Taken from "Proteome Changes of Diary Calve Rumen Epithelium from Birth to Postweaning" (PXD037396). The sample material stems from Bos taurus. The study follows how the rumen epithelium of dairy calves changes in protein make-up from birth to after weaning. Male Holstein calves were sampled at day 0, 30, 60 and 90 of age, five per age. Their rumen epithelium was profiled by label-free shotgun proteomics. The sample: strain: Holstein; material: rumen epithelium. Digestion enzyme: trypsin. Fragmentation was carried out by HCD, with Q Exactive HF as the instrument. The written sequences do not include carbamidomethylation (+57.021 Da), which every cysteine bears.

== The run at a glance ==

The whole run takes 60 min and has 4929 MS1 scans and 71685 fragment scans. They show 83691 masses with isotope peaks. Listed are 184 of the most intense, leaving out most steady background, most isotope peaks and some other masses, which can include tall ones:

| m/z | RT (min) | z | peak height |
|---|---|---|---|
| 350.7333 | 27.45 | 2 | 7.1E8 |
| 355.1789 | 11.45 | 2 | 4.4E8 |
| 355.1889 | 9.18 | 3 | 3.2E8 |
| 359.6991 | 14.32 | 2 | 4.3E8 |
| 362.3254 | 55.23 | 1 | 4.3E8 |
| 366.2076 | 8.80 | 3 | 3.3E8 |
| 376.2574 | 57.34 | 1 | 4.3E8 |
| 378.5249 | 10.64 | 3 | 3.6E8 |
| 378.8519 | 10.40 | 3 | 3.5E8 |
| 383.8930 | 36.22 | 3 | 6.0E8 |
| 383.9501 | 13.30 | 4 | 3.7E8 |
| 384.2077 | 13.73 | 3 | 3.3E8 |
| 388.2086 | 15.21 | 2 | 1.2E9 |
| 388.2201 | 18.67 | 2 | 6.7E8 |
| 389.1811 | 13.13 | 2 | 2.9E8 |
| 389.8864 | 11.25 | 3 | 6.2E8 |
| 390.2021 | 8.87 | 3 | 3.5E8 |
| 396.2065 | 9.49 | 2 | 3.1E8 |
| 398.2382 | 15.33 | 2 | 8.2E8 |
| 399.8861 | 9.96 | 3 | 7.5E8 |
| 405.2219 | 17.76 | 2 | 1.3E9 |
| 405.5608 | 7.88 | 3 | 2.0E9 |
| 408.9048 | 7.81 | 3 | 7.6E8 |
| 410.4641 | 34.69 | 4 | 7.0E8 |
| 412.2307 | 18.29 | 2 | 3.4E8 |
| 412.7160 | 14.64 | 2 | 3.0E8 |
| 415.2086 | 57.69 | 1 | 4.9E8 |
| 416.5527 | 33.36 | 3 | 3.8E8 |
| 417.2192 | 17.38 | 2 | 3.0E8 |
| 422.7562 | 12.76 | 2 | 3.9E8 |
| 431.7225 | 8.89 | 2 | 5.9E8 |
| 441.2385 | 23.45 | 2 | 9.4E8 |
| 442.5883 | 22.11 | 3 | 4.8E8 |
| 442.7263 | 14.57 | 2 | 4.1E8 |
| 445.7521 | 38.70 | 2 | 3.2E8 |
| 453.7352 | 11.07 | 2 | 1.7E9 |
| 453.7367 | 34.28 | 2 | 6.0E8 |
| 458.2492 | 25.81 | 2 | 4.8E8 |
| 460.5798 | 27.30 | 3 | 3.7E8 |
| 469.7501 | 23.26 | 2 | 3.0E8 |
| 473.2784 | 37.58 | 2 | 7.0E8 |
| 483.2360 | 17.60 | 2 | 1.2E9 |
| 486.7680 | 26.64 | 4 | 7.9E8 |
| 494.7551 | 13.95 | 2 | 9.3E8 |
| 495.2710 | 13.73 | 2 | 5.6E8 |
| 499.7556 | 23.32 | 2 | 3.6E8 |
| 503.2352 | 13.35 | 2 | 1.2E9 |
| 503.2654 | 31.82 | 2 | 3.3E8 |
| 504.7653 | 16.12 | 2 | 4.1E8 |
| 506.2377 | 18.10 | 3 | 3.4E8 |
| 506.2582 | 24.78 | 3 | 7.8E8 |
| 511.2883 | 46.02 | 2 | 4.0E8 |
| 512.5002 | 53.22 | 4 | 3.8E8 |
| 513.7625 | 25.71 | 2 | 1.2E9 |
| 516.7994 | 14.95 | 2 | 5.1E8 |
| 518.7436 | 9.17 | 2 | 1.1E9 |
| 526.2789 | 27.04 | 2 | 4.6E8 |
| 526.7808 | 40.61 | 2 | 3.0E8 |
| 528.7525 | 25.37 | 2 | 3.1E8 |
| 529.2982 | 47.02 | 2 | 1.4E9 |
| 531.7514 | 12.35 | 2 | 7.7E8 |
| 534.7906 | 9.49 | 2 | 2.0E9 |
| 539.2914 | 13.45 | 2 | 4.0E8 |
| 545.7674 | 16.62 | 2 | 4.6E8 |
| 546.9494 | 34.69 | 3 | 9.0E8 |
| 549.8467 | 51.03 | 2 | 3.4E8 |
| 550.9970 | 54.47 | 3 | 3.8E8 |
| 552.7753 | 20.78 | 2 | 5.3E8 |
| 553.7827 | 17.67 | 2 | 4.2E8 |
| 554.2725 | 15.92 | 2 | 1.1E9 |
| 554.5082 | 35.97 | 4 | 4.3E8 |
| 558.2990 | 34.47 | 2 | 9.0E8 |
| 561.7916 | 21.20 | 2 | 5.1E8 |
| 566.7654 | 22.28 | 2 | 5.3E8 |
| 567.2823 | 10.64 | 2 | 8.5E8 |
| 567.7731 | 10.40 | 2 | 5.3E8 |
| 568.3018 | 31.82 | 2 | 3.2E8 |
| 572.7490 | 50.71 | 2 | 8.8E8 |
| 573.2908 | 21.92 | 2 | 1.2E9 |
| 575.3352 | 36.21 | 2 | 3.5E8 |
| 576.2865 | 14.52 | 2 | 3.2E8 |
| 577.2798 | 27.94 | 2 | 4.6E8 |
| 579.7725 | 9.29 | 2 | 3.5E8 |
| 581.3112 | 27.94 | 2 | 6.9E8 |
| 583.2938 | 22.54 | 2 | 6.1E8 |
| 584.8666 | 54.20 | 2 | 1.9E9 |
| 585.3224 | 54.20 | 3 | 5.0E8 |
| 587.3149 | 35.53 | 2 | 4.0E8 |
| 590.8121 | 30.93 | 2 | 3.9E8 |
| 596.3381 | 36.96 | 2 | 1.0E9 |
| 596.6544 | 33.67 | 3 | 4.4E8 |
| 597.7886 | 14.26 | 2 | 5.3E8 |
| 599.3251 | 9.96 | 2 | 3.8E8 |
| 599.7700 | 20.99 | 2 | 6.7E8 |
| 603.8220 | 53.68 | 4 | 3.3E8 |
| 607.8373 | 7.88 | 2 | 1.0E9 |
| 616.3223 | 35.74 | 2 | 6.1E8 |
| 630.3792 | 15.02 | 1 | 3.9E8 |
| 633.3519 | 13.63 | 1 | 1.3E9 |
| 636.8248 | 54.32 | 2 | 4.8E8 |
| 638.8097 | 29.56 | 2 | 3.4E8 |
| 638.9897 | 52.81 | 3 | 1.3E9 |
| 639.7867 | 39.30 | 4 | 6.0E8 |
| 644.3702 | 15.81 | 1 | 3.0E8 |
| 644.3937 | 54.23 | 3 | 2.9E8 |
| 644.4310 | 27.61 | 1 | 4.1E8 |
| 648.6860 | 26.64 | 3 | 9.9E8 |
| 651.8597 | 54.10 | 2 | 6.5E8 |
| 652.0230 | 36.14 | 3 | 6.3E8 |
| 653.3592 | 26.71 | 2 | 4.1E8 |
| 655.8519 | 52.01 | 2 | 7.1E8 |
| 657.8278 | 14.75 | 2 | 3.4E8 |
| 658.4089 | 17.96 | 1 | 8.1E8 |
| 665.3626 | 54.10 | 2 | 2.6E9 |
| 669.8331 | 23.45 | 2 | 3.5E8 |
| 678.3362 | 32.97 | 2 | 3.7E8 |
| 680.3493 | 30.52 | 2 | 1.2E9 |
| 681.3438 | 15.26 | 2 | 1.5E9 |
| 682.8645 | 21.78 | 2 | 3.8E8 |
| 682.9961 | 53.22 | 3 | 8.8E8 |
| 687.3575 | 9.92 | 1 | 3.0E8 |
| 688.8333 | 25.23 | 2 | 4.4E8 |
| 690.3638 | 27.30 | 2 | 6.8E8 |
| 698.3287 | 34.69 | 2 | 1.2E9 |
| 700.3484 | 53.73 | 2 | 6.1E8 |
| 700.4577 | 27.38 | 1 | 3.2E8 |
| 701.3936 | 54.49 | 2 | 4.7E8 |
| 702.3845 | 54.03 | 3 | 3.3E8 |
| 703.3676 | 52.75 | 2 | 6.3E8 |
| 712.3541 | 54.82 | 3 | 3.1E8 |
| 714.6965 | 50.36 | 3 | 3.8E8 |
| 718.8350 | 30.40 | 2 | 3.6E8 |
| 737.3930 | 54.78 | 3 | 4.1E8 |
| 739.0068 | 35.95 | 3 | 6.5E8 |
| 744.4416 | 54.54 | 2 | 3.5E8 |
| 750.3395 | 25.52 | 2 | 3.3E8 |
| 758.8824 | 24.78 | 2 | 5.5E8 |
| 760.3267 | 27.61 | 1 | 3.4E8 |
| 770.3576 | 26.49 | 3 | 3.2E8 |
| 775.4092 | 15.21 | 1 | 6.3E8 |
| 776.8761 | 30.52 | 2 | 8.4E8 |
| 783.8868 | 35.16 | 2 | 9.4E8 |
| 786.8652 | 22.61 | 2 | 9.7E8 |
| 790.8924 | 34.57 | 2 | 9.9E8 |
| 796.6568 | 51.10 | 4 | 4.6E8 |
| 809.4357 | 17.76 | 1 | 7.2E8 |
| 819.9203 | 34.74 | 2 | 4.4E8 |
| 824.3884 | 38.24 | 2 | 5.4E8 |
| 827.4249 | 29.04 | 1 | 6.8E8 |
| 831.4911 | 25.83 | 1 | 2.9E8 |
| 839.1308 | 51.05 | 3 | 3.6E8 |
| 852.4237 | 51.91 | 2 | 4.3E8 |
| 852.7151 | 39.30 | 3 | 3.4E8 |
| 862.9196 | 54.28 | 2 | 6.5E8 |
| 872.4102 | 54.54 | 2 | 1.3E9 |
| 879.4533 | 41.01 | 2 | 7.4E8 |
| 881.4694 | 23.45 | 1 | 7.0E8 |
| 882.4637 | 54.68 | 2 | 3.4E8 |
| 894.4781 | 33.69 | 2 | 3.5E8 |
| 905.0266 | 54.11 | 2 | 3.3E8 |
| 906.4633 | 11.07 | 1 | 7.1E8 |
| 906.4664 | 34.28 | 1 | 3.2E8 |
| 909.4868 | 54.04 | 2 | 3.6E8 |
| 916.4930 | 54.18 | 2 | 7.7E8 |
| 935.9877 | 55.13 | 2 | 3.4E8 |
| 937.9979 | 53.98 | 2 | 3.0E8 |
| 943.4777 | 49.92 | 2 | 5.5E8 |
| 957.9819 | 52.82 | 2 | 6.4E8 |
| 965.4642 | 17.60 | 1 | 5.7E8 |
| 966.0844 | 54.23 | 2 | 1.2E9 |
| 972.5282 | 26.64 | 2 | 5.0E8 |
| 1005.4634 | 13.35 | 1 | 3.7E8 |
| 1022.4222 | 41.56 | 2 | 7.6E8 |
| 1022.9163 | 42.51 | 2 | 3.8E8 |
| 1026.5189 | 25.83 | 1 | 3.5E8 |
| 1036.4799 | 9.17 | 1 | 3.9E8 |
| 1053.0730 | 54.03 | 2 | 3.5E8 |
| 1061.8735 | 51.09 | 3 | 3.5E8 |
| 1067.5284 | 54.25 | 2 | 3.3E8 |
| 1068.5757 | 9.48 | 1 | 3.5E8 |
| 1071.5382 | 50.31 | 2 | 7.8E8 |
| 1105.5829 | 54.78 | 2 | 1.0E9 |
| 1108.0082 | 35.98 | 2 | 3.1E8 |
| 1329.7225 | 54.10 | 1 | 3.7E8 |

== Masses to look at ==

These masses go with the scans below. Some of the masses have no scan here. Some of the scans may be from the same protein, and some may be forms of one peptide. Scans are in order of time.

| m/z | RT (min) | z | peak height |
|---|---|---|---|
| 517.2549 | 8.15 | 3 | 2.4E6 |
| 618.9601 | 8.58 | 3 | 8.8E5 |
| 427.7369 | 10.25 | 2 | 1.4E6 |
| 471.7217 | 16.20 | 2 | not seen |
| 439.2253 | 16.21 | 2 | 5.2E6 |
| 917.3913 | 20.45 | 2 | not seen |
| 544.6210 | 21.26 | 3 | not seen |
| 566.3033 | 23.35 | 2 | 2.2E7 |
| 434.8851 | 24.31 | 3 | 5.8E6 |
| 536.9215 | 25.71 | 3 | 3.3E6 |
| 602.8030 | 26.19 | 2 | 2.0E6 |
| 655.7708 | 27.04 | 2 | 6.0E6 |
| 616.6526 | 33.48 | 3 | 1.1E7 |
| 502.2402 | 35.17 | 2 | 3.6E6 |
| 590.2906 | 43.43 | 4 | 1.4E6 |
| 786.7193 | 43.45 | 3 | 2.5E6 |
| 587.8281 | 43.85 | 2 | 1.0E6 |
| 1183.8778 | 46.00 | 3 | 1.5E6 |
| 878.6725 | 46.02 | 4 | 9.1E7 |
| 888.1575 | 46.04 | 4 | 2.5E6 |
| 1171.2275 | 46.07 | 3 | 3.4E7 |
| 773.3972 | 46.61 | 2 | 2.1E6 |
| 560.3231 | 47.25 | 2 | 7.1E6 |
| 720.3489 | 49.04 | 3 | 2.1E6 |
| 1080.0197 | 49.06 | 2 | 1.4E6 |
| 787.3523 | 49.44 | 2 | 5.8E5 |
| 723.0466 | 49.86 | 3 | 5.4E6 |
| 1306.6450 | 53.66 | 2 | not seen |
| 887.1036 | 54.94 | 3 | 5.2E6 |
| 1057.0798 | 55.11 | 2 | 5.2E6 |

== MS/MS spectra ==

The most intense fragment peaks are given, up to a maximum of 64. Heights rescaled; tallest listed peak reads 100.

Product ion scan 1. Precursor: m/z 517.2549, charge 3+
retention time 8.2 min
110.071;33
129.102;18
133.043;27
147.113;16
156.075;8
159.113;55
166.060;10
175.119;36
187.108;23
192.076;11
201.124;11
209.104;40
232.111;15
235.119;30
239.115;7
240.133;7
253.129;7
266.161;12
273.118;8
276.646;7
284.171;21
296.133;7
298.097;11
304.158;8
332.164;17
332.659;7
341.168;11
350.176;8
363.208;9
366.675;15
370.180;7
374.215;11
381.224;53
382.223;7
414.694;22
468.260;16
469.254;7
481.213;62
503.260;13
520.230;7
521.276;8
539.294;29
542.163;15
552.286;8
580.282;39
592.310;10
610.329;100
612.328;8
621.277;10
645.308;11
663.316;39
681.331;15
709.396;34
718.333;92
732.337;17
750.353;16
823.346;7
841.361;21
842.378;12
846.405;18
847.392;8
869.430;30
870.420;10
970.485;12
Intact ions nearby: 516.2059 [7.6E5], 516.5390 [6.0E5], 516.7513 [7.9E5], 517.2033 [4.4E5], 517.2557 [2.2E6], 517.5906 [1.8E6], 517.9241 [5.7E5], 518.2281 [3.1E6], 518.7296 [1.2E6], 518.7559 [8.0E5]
Shortlist: {"AHSGQVTCVAASPHK": "99%"}
Source protein: Methylosome protein WDR77 (WDR77, Q5E9I7)
Matched peaks: [(147.11, "y1"), (284.17, "y2"), (381.22, "y3"), (468.26, "y4"), (539.29, "y5"), (610.33, "y6"), (709.40, "y7"), (869.43, "y8"), (970.49, "y9"), (209.10, "b2"), (296.13, "b3"), (481.21, "b5"), (580.28, "b6"), (681.33, "b7"), (341.17, "b7^2+"), (841.36, "b8"), (129.10, "y1-H2O"), (266.16, "y2-H2O"), (521.28, "y5-H2O"), (663.32, "b7-H2O"), (332.16, "b7-H2O^2+"), (332.66, "b7-NH3^2+"), (823.35, "b8-H2O"), (552.29, "a6"), (201.12, "int. VT"), (235.12, "int. PH"), (273.12, "int. SGQ"), (110.07, "immonium H"), (133.04, "immonium C(cam)")]

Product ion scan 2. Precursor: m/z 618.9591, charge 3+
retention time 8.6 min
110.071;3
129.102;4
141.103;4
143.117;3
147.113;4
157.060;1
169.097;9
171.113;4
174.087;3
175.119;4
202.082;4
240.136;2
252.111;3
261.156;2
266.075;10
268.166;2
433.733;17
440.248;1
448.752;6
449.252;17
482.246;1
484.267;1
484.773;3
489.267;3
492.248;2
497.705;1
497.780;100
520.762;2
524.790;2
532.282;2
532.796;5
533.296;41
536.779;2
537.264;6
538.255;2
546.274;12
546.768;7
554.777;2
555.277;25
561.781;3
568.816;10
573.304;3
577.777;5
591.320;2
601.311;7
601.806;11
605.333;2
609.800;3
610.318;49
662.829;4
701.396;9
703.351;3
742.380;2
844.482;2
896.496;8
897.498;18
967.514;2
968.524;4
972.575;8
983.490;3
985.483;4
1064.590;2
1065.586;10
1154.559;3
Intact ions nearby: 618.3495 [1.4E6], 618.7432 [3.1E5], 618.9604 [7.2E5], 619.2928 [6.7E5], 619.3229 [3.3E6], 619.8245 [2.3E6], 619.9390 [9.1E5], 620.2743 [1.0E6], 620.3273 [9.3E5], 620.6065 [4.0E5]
Shortlist: {"NSGSGQGLGGGPGSHTATANK": "90%"}
Source protein: SH3 domain binding protein 1 (SH3BP1, E1BH11)
Matched peaks: [(147.11, "y1"), (261.16, "y2"), (605.33, "y6"), (742.38, "y7"), (983.49, "y10"), (492.25, "y10^2+"), (520.76, "y11^2+"), (1154.56, "y13"), (577.78, "y13^2+"), (662.83, "y15^2+"), (202.08, "b2"), (129.10, "y1-H2O"), (174.09, "a2"), (110.07, "immonium H")]

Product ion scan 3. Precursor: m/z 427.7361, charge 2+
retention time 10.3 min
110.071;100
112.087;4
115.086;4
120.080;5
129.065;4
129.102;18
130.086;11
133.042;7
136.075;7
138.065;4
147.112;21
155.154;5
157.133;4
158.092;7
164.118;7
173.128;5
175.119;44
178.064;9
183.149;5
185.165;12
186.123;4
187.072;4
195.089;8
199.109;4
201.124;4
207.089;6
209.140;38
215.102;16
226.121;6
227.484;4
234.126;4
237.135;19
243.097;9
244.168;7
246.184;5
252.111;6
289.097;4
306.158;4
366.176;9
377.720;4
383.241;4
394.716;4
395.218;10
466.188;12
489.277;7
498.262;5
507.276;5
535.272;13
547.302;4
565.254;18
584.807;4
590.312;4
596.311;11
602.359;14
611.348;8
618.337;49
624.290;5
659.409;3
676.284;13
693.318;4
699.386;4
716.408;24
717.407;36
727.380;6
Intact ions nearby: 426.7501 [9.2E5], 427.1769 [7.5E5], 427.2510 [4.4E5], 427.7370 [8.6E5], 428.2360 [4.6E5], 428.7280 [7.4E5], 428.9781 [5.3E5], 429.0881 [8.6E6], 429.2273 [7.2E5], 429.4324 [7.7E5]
Shortlist: {"HVACLVR": "90%"}
Source protein: Protein scribble homolog (SCRIB, A0A3Q1LUY1)
Matched peaks: [(175.12, "y1"), (547.30, "y4"), (618.34, "y5"), (717.41, "y6"), (237.14, "b2"), (158.09, "y1-NH3"), (209.14, "a2"), (110.07, "immonium H"), (112.09, "immonium R-NH3"), (133.04, "immonium C(cam)")]

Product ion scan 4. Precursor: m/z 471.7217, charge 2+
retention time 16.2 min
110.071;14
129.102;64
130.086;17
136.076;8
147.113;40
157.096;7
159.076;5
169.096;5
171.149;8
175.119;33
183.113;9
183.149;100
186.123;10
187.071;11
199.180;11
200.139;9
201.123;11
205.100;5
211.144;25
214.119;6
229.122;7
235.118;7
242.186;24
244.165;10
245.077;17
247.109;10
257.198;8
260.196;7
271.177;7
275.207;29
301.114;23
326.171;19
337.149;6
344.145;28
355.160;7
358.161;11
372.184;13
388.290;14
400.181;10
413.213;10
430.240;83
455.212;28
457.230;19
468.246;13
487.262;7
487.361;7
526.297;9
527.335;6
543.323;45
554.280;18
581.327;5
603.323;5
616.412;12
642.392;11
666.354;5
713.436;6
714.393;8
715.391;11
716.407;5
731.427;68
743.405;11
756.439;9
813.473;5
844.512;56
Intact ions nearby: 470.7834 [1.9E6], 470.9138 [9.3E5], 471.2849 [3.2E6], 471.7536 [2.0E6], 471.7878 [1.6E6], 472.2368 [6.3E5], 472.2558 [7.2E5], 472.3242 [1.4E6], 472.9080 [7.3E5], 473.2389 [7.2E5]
Shortlist: {"NSCISSFK": "90%"}
Source protein: Lymphocyte cytosolic protein 1 (LCP1, A0A3Q1LSN0)
Matched peaks: [(147.11, "y1"), (468.25, "y4"), (581.33, "y5"), (129.10, "y1-H2O"), (130.09, "y1-NH3")]
Probable co-eluting peptide: ADNVIPGTR (2+), giving y1 175.12, b2 187.07, b3 301.11, b4 400.18, y4 430.24, y5 543.32, y6 642.39, y7 756.44

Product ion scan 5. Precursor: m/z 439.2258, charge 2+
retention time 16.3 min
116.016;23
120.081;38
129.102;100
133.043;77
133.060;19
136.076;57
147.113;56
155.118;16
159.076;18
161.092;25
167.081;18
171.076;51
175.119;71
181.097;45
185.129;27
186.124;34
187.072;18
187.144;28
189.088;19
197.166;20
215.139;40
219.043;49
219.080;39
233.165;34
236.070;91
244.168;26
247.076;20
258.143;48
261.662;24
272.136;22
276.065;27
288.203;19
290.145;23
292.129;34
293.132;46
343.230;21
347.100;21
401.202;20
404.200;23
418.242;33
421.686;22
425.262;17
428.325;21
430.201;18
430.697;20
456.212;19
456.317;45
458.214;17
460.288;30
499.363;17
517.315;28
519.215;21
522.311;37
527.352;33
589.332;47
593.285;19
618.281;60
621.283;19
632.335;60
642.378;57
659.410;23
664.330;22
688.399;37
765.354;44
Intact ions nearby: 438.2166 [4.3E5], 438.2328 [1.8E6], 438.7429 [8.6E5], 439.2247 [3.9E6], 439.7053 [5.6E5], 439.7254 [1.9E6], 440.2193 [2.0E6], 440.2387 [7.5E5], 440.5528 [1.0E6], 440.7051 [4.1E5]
Shortlist: {"KITIADCG": "55%"}
Source protein: Peptidyl-prolyl cis-trans isomerase A (PPIA, P62935), if the peptide is right
Matched peaks: [(236.07, "y2"), (343.23, "b3"), (456.32, "b4"), (527.35, "b5"), (642.38, "b6"), (133.04, "immonium C(cam)")]

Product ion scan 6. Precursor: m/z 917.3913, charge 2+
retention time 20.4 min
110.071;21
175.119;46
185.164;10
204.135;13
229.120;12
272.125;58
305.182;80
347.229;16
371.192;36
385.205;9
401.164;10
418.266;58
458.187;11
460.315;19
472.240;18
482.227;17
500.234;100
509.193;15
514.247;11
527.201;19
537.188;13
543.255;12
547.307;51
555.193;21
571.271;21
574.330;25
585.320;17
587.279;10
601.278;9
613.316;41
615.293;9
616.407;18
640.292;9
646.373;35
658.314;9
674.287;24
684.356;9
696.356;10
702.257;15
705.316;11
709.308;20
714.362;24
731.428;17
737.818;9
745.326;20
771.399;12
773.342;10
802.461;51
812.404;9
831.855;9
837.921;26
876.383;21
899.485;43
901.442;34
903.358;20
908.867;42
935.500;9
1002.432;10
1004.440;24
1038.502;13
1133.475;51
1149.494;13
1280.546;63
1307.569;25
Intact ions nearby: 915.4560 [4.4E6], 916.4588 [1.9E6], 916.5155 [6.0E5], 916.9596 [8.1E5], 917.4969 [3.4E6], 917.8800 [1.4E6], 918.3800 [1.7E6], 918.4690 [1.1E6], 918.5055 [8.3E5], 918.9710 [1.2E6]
Shortlist: {"NGPEEGTFVCAEHCAR": "90%"}
Source protein: MICAL-like protein 1 (MICALL1, E1BBG2)
Matched peaks: [(175.12, "y1"), (543.26, "y4"), (903.36, "y7"), (1002.43, "y8"), (1149.49, "y9"), (1307.57, "y11"), (831.86, "y14^2+"), (527.20, "b5"), (509.19, "b5-H2O"), (908.87, "parent-NH3^2+"), (110.07, "immonium H")]

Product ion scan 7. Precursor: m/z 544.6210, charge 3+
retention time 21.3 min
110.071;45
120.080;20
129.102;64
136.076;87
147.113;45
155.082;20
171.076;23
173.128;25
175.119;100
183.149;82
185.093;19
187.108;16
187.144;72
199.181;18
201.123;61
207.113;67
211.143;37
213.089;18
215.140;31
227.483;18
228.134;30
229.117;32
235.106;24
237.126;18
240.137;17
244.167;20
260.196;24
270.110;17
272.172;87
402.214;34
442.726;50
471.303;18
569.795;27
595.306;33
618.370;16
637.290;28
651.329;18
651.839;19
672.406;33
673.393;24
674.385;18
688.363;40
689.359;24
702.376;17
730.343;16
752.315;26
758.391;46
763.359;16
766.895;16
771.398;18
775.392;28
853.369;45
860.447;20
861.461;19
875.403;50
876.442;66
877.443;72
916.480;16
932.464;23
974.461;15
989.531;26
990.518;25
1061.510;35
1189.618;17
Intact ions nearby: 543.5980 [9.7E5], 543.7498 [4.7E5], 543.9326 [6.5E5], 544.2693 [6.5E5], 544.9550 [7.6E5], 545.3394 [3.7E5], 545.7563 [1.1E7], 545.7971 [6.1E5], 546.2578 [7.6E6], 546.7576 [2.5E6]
Shortlist: {"VETLKEEEEELKR": "99%"}
Source protein: SH3 domain binding protein 1 (SH3BP1, E1BH11)
Matched peaks: [(175.12, "y1"), (674.39, "y5"), (402.21, "y6^2+"), (932.46, "y7"), (1061.51, "y8"), (1189.62, "y9"), (595.31, "y9^2+"), (651.84, "y10^2+"), (702.38, "y11^2+"), (766.90, "y12^2+"), (229.12, "b2"), (758.39, "y12-NH3^2+"), (201.12, "a2")]

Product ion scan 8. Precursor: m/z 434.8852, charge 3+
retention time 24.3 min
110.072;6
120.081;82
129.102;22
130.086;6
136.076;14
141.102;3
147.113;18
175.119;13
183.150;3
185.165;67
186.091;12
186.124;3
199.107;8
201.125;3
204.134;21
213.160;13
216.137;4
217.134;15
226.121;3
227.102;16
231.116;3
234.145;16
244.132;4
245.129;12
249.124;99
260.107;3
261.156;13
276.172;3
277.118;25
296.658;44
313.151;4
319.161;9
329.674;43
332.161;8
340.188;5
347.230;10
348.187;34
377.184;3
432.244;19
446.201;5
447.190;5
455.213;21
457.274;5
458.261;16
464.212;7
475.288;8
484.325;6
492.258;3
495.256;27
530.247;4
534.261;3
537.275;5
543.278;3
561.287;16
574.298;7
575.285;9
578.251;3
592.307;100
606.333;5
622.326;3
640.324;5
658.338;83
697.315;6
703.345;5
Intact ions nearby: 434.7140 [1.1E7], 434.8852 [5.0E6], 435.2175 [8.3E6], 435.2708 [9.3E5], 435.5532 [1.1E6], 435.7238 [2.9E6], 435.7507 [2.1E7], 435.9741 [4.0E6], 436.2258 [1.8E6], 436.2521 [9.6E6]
Shortlist: {"FKEEYMQLSK": "99%"}
Source protein: Uncharacterized protein (LOC281376, F1MG91)
Matched peaks: [(147.11, "y1"), (234.15, "y2"), (347.23, "y3"), (475.29, "y4"), (606.33, "y5"), (276.17, "b2"), (534.26, "b4"), (697.32, "b5"), (129.10, "y1-H2O"), (130.09, "y1-NH3"), (216.14, "y2-H2O"), (457.27, "y4-H2O"), (458.26, "y4-NH3"), (120.08, "immonium F"), (136.08, "immonium Y")]

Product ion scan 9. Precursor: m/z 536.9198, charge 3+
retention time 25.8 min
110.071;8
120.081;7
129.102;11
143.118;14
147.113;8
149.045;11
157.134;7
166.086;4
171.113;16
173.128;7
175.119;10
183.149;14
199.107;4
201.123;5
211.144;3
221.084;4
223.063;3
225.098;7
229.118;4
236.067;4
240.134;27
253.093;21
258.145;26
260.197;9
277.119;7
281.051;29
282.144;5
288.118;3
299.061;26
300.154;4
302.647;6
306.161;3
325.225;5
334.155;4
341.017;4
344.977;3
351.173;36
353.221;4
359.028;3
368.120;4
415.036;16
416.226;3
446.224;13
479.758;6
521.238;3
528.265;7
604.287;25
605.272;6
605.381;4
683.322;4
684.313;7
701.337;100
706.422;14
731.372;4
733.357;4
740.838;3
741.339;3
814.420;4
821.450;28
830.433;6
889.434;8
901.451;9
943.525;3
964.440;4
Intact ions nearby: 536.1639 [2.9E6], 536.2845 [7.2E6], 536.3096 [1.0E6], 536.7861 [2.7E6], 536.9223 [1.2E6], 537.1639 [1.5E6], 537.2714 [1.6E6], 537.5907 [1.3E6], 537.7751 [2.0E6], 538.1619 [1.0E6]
Shortlist: {"PLTADFAEDKDVCK": "35%"}
Source protein: Albumin (ALB, P02769), if the peptide is right
Matched peaks: [(147.11, "y1"), (521.24, "y4"), (964.44, "y8"), (211.14, "b2"), (129.10, "y1-H2O"), (183.15, "a2"), (120.08, "immonium F")]

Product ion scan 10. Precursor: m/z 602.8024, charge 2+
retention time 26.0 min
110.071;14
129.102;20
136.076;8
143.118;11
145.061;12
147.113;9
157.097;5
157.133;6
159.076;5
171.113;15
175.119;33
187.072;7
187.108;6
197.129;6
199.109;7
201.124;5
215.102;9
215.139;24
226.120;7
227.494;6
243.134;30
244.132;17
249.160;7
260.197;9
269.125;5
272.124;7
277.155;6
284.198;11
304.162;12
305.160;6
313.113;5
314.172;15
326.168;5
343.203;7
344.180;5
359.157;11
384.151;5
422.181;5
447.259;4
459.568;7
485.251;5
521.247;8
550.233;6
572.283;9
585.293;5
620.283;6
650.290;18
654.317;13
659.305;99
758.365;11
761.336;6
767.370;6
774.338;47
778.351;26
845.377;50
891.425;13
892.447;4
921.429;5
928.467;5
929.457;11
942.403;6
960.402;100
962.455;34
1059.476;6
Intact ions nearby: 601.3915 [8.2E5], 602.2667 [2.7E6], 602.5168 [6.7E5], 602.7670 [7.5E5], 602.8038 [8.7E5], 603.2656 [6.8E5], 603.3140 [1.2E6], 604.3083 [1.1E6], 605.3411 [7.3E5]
Shortlist: {"LEALQEVCSR": "99%"}
Source protein: SH3 domain binding protein 1 (SH3BP1, E1BH11)
Matched peaks: [(175.12, "y1"), (422.18, "y3"), (521.25, "y4"), (650.29, "y5"), (778.35, "y6"), (891.43, "y7"), (962.46, "y8"), (243.13, "b2"), (314.17, "b3"), (761.34, "y6-NH3"), (215.14, "a2")]
Probable co-eluting peptide: SGVDADSSYFR (2+), giving b2 145.06, b4 359.16, y3 485.25, y4 572.28, y6 774.34, y7 845.38, y8 960.40, y9 1059.48

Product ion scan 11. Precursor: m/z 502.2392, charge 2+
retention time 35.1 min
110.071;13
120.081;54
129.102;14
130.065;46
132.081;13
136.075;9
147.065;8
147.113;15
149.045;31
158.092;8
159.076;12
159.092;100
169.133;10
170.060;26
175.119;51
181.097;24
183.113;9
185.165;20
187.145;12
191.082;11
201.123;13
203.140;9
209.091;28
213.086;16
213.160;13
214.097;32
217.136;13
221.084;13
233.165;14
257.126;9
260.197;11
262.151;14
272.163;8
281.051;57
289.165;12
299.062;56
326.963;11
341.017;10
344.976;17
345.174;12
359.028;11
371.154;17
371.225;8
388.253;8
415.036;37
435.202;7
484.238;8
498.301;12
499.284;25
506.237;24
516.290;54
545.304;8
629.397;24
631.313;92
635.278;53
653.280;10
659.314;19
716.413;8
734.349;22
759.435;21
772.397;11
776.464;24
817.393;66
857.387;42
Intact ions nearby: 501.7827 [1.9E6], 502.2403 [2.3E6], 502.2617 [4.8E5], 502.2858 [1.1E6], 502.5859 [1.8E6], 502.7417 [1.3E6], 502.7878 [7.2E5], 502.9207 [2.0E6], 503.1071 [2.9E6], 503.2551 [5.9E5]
Shortlist: {"WWDNLNR": "99%"}
Source protein: Isopentenyl-diphosphate Delta-isomerase 1 (IDI1, Q1LZ95)
Matched peaks: [(175.12, "y1"), (289.17, "y2"), (516.29, "y4"), (631.31, "y5"), (817.39, "y6"), (158.09, "y1-NH3"), (345.17, "a2"), (159.09, "immonium W")]
Probable co-eluting peptide: VKEGMNIVEAMER (3+), giving y3 435.20, y4 506.24, y5 635.28, b6 659.31, y6 734.35, b7 772.40

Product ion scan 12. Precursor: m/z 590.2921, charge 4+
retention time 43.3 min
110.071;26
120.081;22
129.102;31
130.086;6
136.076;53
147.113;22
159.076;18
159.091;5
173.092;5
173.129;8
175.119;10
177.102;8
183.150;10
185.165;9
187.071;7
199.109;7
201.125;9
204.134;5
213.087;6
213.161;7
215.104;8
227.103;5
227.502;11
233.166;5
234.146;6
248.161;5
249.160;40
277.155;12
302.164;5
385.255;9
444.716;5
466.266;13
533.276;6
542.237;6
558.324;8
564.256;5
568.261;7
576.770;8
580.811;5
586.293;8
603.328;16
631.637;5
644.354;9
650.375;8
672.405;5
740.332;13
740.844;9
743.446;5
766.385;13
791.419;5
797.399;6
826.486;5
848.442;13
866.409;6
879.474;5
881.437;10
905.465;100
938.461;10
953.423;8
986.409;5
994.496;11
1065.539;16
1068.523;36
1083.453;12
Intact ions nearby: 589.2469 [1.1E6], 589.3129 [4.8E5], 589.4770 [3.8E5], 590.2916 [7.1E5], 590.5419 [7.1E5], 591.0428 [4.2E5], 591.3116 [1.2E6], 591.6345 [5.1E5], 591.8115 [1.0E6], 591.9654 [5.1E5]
Shortlist: {"KVEQCKDEYLADLYHFATK": "99%"}
Source protein: SH3 domain binding protein 1 (SH3BP1, E1BH11)
Matched peaks: [(147.11, "y1"), (248.16, "y2"), (466.27, "y4"), (603.33, "y5"), (302.16, "y5^2+"), (766.39, "y6"), (879.47, "y7"), (994.50, "y8"), (1065.54, "y9"), (533.28, "y9^2+"), (444.72, "b7^2+"), (740.33, "b12^2+"), (631.64, "b15^3+"), (129.10, "y1-H2O"), (130.09, "y1-NH3"), (586.29, "y5-NH3"), (580.81, "y10-H2O^2+"), (110.07, "immonium H"), (120.08, "immonium F"), (136.08, "immonium Y")]

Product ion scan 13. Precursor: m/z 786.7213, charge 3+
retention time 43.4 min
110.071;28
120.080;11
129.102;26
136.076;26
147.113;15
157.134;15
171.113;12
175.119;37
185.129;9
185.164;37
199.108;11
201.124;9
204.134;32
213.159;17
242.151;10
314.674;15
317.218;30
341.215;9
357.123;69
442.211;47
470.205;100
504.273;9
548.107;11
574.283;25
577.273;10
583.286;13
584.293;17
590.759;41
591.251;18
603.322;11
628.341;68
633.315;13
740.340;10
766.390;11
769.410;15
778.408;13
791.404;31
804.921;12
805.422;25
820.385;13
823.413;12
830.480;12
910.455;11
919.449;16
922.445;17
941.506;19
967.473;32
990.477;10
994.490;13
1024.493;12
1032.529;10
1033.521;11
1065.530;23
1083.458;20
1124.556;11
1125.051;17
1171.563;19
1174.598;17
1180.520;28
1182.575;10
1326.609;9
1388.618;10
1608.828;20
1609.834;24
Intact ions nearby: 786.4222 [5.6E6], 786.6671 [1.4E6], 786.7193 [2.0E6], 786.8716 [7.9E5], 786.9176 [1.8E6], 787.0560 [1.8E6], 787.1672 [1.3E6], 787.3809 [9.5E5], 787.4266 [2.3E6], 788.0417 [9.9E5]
Same neutral mass as scan 12, in a different charge state and at about the same time. Shared peaks include scan 12's b12^2+, y1, y5, y6, y8 and y9.
Shortlist: {"KVEQCKDEYLADLYHFATK": "90%"}
Source protein: SH3 domain binding protein 1 (SH3BP1, E1BH11)
Matched peaks: [(147.11, "y1"), (603.32, "y5"), (766.39, "y6"), (994.49, "y8"), (1065.53, "y9"), (1180.52, "b9"), (590.76, "b9^2+"), (740.34, "b12^2+"), (129.10, "y1-H2O"), (110.07, "immonium H"), (120.08, "immonium F"), (136.08, "immonium Y")]

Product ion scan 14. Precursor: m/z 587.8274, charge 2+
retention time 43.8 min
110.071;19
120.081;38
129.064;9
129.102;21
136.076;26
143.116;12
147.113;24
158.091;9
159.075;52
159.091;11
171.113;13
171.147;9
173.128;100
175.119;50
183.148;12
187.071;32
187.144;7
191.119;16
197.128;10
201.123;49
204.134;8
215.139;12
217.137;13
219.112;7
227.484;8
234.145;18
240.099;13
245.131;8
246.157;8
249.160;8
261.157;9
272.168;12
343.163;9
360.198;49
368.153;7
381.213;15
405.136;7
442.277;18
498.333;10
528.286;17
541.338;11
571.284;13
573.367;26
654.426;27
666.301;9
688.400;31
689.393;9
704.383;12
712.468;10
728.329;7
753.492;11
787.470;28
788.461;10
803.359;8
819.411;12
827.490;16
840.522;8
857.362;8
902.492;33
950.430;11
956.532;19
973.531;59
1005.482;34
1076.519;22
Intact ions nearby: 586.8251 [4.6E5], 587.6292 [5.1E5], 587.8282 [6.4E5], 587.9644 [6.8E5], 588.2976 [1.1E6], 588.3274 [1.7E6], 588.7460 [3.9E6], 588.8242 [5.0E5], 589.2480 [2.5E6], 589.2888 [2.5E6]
Shortlist: {"SLADVDTILAR as its M+1 isotope": "75%", "FAEDTLLLPR": "10%"}
Matched peaks (best match): [(175.12, "y1"), (246.16, "y2"), (573.37, "y5"), (688.40, "y6"), (787.47, "y7"), (902.49, "y8"), (973.53, "y9"), (201.12, "b2"), (158.09, "y1-NH3"), (173.13, "a2")]

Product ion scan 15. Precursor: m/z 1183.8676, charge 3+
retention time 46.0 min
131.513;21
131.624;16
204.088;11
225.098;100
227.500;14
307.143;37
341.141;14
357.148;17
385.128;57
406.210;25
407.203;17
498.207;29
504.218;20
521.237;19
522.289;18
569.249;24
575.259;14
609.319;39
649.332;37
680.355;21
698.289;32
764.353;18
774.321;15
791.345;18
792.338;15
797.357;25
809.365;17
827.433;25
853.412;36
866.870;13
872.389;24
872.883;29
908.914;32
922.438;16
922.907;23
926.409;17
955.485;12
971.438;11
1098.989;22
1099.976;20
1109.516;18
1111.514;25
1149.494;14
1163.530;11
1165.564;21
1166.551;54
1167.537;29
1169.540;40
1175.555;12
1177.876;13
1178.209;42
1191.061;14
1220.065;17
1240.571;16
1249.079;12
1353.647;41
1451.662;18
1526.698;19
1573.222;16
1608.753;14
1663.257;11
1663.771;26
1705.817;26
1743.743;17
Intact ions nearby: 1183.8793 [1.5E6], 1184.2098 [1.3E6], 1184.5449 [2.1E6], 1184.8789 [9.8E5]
Shortlist: {"SHCIAEVEKDAIPENLPPLTADFAEDKDVCK and a potassium ion in place of a proton (+37.956 Da), position not fixed by the fragments": "90%"}
Source protein: Albumin (ALB, P02769)
Matched peaks: [(307.14, "y2"), (406.21, "y3"), (521.24, "y4"), (649.33, "y5"), (764.35, "y6"), (1111.51, "y9"), (1608.75, "y14"), (1705.82, "y15"), (853.41, "y15^2+"), (1098.99, "y19^2+"), (1191.06, "y21^2+"), (1526.70, "y27^2+"), (1663.26, "y29^2+"), (225.10, "b2"), (385.13, "b3"), (498.21, "b4"), (569.25, "b5"), (698.29, "b6"), (797.36, "b7"), (926.41, "b8"), (1169.54, "b10"), (1240.57, "b11"), (1353.65, "b12"), (809.37, "b14^2+"), (922.91, "b16^2+"), (971.44, "b17^2+"), (1220.07, "b22^2+"), (504.22, "y4-NH3"), (1177.88, "parent-H2O^3+"), (1178.21, "parent-NH3^3+"), (1663.77, "y29^2+ iso1")]

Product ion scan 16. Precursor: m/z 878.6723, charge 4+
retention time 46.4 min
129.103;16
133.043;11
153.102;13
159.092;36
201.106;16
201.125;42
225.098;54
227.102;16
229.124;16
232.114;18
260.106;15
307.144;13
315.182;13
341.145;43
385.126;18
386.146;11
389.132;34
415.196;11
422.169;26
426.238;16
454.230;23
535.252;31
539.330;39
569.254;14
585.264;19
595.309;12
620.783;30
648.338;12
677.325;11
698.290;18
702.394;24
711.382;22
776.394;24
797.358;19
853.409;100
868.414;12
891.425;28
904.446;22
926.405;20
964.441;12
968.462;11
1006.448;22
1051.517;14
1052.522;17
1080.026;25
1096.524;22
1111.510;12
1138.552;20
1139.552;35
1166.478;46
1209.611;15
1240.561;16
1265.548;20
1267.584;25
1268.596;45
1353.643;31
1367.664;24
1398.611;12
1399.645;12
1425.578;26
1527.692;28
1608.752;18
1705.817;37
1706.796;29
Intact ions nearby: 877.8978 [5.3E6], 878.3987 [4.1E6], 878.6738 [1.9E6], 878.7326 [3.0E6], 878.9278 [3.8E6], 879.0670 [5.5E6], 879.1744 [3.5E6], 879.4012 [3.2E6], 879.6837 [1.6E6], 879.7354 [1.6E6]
Relative to scan 15, this peptide measures about 37.92 Da lighter. Recurring here: that scan's b8, b11, b12, y2, y9, y14, y15 and y15^2+. Moved by the same mass, divided by the ion's charge: that scan's y19^2+ to 1080.03.
Shortlist: {"SHCIAEVEKDAIPENLPPLTADFAEDKDVCK": "99%"}
Source protein: Albumin (ALB, P02769)
Matched peaks: [(307.14, "y2"), (964.44, "y8"), (1111.51, "y9"), (1398.61, "y12"), (1608.75, "y14"), (1705.82, "y15"), (853.41, "y15^2+"), (1080.03, "y19^2+"), (1096.52, "y29^3+"), (225.10, "b2"), (385.13, "b3"), (569.25, "b5"), (698.29, "b6"), (797.36, "b7"), (926.41, "b8"), (585.26, "b10^2+"), (1240.56, "b11"), (620.78, "b11^2+"), (1353.64, "b12"), (677.33, "b12^2+"), (129.10, "y1-H2O"), (341.15, "int. PEN"), (454.23, "int. IPEN"), (595.31, "int. PPLTAD"), (648.34, "int. PENLPP"), (133.04, "immonium C(cam)")]

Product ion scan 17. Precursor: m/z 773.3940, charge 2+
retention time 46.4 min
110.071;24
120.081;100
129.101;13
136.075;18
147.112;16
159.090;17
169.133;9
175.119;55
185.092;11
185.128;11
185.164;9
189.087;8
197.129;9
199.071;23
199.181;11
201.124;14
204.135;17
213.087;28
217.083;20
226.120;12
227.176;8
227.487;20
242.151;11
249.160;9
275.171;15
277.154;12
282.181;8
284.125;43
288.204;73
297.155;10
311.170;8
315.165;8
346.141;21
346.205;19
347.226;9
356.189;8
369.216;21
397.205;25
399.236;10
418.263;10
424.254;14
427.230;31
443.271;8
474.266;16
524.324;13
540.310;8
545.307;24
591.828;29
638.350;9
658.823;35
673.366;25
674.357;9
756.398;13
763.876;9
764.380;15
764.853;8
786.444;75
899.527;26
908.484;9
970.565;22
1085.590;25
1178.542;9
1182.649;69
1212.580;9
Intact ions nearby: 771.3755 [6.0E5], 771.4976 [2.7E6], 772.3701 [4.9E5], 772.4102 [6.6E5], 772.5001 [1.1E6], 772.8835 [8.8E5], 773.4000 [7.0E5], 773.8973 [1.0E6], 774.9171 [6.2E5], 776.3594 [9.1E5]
Shortlist: {"DTFPDAILQAQAAGK": "99%"}
Source protein: Uncharacterized protein (LOC281376, F1MG91)
Matched peaks: [(147.11, "y1"), (204.14, "y2"), (275.17, "y3"), (346.21, "y4"), (474.27, "y5"), (545.31, "y6"), (673.37, "y7"), (786.44, "y8"), (899.53, "y9"), (970.57, "y10"), (1085.59, "y11"), (1182.65, "y12"), (591.83, "y12^2+"), (217.08, "b2"), (129.10, "y1-H2O"), (199.07, "b2-H2O"), (346.14, "b3-H2O"), (189.09, "a2"), (764.38, "parent-H2O^2+"), (185.09, "int. PD-CO"), (185.13, "int. AI"), (199.18, "int. IL-CO"), (213.09, "int. PD"), (227.18, "int. IL"), (242.15, "int. LQ"), (284.13, "int. PDA"), (397.21, "int. PDAI"), (638.35, "int. PDAILQ"), (120.08, "immonium F")]

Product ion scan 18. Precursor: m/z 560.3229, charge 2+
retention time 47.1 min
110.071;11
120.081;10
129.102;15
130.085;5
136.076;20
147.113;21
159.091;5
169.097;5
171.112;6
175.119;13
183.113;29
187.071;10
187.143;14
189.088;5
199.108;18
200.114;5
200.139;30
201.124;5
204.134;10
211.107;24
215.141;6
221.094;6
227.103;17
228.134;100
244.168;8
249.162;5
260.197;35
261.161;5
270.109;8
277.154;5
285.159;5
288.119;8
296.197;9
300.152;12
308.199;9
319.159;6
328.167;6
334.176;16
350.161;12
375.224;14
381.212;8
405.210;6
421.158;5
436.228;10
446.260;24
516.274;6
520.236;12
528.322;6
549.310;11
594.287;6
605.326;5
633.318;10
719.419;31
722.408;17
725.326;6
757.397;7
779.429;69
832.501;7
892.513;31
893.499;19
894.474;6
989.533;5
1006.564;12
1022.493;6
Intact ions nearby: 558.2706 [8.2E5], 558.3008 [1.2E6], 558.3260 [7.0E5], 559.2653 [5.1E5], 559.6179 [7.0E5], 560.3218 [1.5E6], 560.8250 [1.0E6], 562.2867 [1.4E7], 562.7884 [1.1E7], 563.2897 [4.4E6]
Shortlist: {"LNIGYIADLK": "99%"}
Source protein: Uncharacterized protein (LOC281376, F1MG91)
Matched peaks: [(147.11, "y1"), (260.20, "y2"), (375.22, "y3"), (446.26, "y4"), (722.41, "y6"), (779.43, "y7"), (892.51, "y8"), (1006.56, "y9"), (228.13, "b2"), (129.10, "y1-H2O"), (130.09, "y1-NH3"), (989.53, "y9-NH3"), (211.11, "b2-NH3"), (381.21, "b4-NH3"), (200.14, "a2"), (171.11, "int. IG"), (187.07, "int. AD"), (221.09, "int. GY"), (249.16, "int. YI-CO"), (277.15, "int. YI"), (334.18, "int. IGY"), (405.21, "int. GYIA"), (136.08, "immonium Y")]

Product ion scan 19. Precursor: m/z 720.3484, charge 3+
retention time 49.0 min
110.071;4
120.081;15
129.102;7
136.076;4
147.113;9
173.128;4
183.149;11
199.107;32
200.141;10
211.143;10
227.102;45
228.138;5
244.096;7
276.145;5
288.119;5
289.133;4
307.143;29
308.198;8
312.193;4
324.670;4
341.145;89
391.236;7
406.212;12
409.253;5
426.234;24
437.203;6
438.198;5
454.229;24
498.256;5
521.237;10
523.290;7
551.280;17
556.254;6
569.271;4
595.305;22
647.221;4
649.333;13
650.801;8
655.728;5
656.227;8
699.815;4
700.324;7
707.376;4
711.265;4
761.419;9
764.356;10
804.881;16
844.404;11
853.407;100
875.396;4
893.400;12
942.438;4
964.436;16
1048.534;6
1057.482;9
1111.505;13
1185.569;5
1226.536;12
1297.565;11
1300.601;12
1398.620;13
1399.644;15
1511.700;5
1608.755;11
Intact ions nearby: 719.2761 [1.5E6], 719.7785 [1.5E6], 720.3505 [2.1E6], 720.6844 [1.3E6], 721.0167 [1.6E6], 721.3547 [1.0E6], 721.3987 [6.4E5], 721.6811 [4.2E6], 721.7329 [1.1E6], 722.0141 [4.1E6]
Compared with scan 16, the neutral mass is about 1352.64 Da lighter. Recurring here: that scan's y2, y8, y9, y12, y14 and y15^2+.
Shortlist: {"PENLPPLTADFAEDKDVCK": "99%"}
Source protein: Albumin (ALB, P02769)
Matched peaks: [(147.11, "y1"), (307.14, "y2"), (406.21, "y3"), (521.24, "y4"), (649.33, "y5"), (764.36, "y6"), (893.40, "y7"), (964.44, "y8"), (1111.51, "y9"), (556.25, "y9^2+"), (1226.54, "y10"), (1297.57, "y11"), (1398.62, "y12"), (699.82, "y12^2+"), (1511.70, "y13"), (1608.76, "y14"), (804.88, "y14^2+"), (853.41, "y15^2+"), (227.10, "b2"), (341.15, "b3"), (454.23, "b4"), (551.28, "b5"), (761.42, "b7"), (1048.53, "b10"), (129.10, "y1-H2O"), (289.13, "y2-H2O"), (875.40, "y7-H2O"), (438.20, "y7-H2O^2+"), (844.40, "y15-H2O^2+"), (437.20, "b4-NH3"), (199.11, "a2"), (426.23, "a4"), (523.29, "a5"), (183.15, "int. LP-CO"), (211.14, "int. LP"), (288.12, "int. TAD"), (308.20, "int. LPP"), (312.19, "int. PLT"), (498.26, "int. PLTAD"), (595.31, "int. PPLTAD"), (120.08, "immonium F")]

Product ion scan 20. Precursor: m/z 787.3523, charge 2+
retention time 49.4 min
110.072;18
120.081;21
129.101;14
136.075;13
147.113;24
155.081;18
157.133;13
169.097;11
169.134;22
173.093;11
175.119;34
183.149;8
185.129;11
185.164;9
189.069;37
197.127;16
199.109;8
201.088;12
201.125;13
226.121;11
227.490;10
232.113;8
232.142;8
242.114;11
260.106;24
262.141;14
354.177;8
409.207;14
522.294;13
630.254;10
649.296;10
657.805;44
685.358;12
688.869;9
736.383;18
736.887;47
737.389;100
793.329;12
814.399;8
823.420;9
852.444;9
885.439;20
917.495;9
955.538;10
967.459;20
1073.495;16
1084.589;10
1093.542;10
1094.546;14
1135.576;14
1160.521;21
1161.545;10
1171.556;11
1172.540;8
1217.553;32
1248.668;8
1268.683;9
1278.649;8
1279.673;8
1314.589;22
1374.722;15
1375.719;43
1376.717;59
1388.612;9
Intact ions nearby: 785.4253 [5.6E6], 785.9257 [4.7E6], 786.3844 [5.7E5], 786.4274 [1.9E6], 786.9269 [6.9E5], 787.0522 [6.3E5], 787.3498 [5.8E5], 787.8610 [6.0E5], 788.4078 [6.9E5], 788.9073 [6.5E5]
Shortlist: {"MGAPGSGMAEYLFDK": "99%"}
Source protein: Ferritin heavy chain (FTH1, O46414)
Matched peaks: [(147.11, "y1"), (262.14, "y2"), (409.21, "y3"), (522.29, "y4"), (685.36, "y5"), (814.40, "y6"), (885.44, "y7"), (1073.50, "y9"), (1160.52, "y10"), (1217.55, "y11"), (1314.59, "y12"), (657.81, "y12^2+"), (189.07, "b2"), (260.11, "b3"), (129.10, "y1-H2O"), (649.30, "y12-NH3^2+"), (232.11, "a3"), (242.11, "int. PGS"), (120.08, "immonium F"), (136.08, "immonium Y")]

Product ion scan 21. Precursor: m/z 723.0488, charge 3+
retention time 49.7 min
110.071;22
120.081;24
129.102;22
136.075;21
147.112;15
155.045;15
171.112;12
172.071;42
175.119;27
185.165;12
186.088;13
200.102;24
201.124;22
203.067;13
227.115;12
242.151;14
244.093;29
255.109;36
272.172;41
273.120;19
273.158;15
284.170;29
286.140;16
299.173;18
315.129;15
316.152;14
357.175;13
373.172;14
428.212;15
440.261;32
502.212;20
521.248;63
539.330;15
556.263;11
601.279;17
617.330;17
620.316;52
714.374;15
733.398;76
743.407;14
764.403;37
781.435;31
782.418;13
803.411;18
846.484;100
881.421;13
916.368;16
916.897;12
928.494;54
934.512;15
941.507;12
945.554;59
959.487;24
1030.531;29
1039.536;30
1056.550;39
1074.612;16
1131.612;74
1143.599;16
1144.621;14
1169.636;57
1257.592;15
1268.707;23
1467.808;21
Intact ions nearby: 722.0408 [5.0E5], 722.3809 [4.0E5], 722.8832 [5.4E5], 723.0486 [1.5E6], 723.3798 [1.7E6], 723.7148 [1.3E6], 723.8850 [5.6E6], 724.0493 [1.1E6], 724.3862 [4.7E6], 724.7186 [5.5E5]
Shortlist: {"GNTADQIAQVLQFNQVGVHK": "99%"}
Source protein: Uncharacterized protein (LOC281376, F1MG91)
Matched peaks: [(147.11, "y1"), (284.17, "y2"), (440.26, "y4"), (539.33, "y5"), (781.44, "y7"), (928.49, "y8"), (1056.55, "y9"), (1169.64, "y10"), (1268.71, "y11"), (1467.81, "y13"), (172.07, "b2"), (273.12, "b3"), (129.10, "y1-H2O"), (764.40, "y7-NH3"), (1039.54, "y9-NH3"), (155.05, "b2-NH3"), (255.11, "b3-H2O"), (881.42, "b9-H2O"), (299.17, "int. AQV"), (315.13, "int. ADQ"), (357.18, "int. DQI"), (428.21, "int. ADQI"), (110.07, "immonium H"), (120.08, "immonium F")]
Probable co-eluting peptide: SDIGEVILVGGMTR (2+), giving y1 175.12, b2 203.07, b3 316.15, b4 373.17, b5 502.21, y5 521.25, b6 601.28, y6 620.32, y7 733.40, y8 846.48, y9 945.55, y11 1131.61

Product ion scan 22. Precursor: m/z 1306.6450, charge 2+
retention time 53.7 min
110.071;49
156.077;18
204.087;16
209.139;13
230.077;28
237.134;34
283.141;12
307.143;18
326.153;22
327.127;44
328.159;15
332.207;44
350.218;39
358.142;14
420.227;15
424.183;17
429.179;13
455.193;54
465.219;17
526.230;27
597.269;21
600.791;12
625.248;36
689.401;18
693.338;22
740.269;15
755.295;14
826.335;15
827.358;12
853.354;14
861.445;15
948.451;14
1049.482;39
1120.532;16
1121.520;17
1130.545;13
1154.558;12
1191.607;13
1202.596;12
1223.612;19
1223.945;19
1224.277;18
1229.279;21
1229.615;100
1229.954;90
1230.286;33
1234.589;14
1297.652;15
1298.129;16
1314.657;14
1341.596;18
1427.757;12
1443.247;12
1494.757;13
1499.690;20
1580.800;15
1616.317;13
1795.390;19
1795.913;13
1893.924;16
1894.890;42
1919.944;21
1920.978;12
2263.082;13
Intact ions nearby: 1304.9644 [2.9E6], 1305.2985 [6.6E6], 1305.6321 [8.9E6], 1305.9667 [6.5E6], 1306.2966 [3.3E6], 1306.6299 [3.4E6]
Shortlist: {"HVIPMDPNTNDLFSAVGDGIVLCK": "90%"}
Source protein: Lymphocyte cytosolic protein 1 (LCP1, A0A3Q1LSN0)
Matched peaks: [(307.14, "y2"), (420.23, "y3"), (689.40, "y6"), (861.45, "y8"), (1919.94, "y18"), (2263.08, "y21"), (237.13, "b2"), (350.22, "b3"), (693.34, "b6"), (332.21, "b3-H2O"), (209.14, "a2"), (1298.13, "parent-NH3^2+"), (230.08, "int. GDG"), (327.13, "int. DPN"), (110.07, "immonium H")]

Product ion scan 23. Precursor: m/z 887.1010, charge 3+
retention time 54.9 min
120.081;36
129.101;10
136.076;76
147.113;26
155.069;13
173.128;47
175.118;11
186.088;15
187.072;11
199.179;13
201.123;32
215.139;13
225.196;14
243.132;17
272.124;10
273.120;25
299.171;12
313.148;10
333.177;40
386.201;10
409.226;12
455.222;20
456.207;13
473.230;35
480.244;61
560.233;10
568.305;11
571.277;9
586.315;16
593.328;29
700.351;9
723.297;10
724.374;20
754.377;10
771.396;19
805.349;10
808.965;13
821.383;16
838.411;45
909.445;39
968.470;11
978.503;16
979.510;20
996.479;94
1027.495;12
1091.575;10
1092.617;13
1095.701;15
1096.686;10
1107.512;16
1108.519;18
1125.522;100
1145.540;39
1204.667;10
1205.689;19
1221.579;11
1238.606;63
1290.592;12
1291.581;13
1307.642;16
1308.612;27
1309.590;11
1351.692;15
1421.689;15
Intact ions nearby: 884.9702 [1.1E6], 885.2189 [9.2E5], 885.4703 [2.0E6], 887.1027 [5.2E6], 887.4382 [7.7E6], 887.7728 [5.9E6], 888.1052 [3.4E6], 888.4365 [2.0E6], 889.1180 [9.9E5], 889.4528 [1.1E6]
Shortlist: {"SLSNAINASTGEYLLESANMLFGEK": "99%"}
Source protein: Uncharacterized protein (LOC281376, F1MG91)
Matched peaks: [(147.11, "y1"), (333.18, "y3"), (480.24, "y4"), (593.33, "y5"), (724.37, "y6"), (838.41, "y7"), (909.45, "y8"), (996.48, "y9"), (1125.52, "y10"), (1238.61, "y11"), (1351.69, "y12"), (201.12, "b2"), (473.23, "b5"), (586.32, "b6"), (771.40, "b8"), (1145.54, "b12"), (1308.61, "b13"), (1421.69, "b14"), (129.10, "y1-H2O"), (821.38, "y7-NH3"), (1107.51, "y10-H2O"), (1221.58, "y11-NH3"), (456.21, "b5-NH3"), (568.31, "b6-H2O"), (754.38, "b8-NH3"), (1290.59, "b13-H2O"), (1291.58, "b13-NH3"), (173.13, "a2"), (186.09, "int. NA"), (187.07, "int. GE"), (215.14, "int. LE-CO"), (243.13, "int. LE"), (273.12, "int. SNA"), (299.17, "int. NAI"), (386.20, "int. LSNA"), (120.08, "immonium F"), (136.08, "immonium Y"), (1108.52, "y10-H2O iso1")]

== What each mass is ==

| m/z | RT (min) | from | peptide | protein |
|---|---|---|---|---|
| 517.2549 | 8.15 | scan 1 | AHSGQVTCVAASPHK | WDR77 |
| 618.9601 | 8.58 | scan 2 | NSGSGQGLGGGPGSHTATANK | SH3BP1 |
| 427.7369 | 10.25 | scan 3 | HVACLVR | SCRIB |
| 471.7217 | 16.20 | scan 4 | NSCISSFK | LCP1 |
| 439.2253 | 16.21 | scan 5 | KITIADCG (uncertain) | PPIA, if the peptide is right |
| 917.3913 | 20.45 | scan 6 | NGPEEGTFVCAEHCAR | MICALL1 |
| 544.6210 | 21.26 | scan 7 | VETLKEEEEELKR | SH3BP1 |
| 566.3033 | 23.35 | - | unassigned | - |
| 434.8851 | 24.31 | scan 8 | FKEEYMQLSK | Uncharacterized protein (F1MG91) |
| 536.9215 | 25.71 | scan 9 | PLTADFAEDKDVCK (only a guess) | ALB, if the peptide is right |
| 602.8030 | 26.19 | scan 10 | LEALQEVCSR | SH3BP1 |
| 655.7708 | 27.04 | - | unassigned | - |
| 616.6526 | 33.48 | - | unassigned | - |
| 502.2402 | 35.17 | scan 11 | WWDNLNR | IDI1 |
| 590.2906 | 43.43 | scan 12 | KVEQCKDEYLADLYHFATK | SH3BP1 |
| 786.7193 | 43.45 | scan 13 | KVEQCKDEYLADLYHFATK | SH3BP1 |
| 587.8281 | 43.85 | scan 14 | SLADVDTILAR as its M+1 isotope (uncertain) | - |
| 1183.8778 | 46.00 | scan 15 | SHCIAEVEKDAIPENLPPLTADFAEDKDVCK, carrying a potassium ion in place of a proton (+37.956 Da) at an undetermined site | ALB |
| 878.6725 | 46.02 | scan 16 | SHCIAEVEKDAIPENLPPLTADFAEDKDVCK | ALB |
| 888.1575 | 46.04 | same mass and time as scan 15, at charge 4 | SHCIAEVEKDAIPENLPPLTADFAEDKDVCK, carrying a potassium ion in place of a proton (+37.956 Da) at an undetermined site | ALB |
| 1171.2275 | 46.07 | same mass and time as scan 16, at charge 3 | SHCIAEVEKDAIPENLPPLTADFAEDKDVCK | ALB |
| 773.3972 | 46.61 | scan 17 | DTFPDAILQAQAAGK | Uncharacterized protein (F1MG91) |
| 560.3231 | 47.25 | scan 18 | LNIGYIADLK | Uncharacterized protein (F1MG91) |
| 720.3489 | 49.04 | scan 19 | PENLPPLTADFAEDKDVCK | ALB |
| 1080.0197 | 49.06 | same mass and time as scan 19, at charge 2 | PENLPPLTADFAEDKDVCK | ALB |
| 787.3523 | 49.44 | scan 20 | MGAPGSGMAEYLFDK | FTH1 |
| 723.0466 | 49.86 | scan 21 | GNTADQIAQVLQFNQVGVHK | Uncharacterized protein (F1MG91) |
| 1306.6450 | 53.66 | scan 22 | HVIPMDPNTNDLFSAVGDGIVLCK | LCP1 |
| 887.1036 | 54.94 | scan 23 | SLSNAINASTGEYLLESANMLFGEK | Uncharacterized protein (F1MG91) |
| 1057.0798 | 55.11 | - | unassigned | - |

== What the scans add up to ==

- Scans 2, 7, 10, 12 and 13: 4 peptides of SH3 domain binding protein 1 (SH3BP1, E1BH11). These scans cover residues 165-217 and 379-388 of its 693 residues.
- Scans 4 and 22: 2 peptides of Lymphocyte cytosolic protein 1 (LCP1, A0A3Q1LSN0). These scans cover residues 142-165 and 544-551 of its 636 residues.
- Scans 8, 17, 18, 21 and 23: 5 peptides of Uncharacterized protein (LOC281376, F1MG91). These scans cover residues 49-68, 89-103, 110-134, 138-147 and 242-251 of its 416 residues.
- Scans 15, 16 and 19: 2 peptides of Albumin (ALB, P02769). These scans cover residues 310-340 of its 607 residues. Scan 9 may belong here too.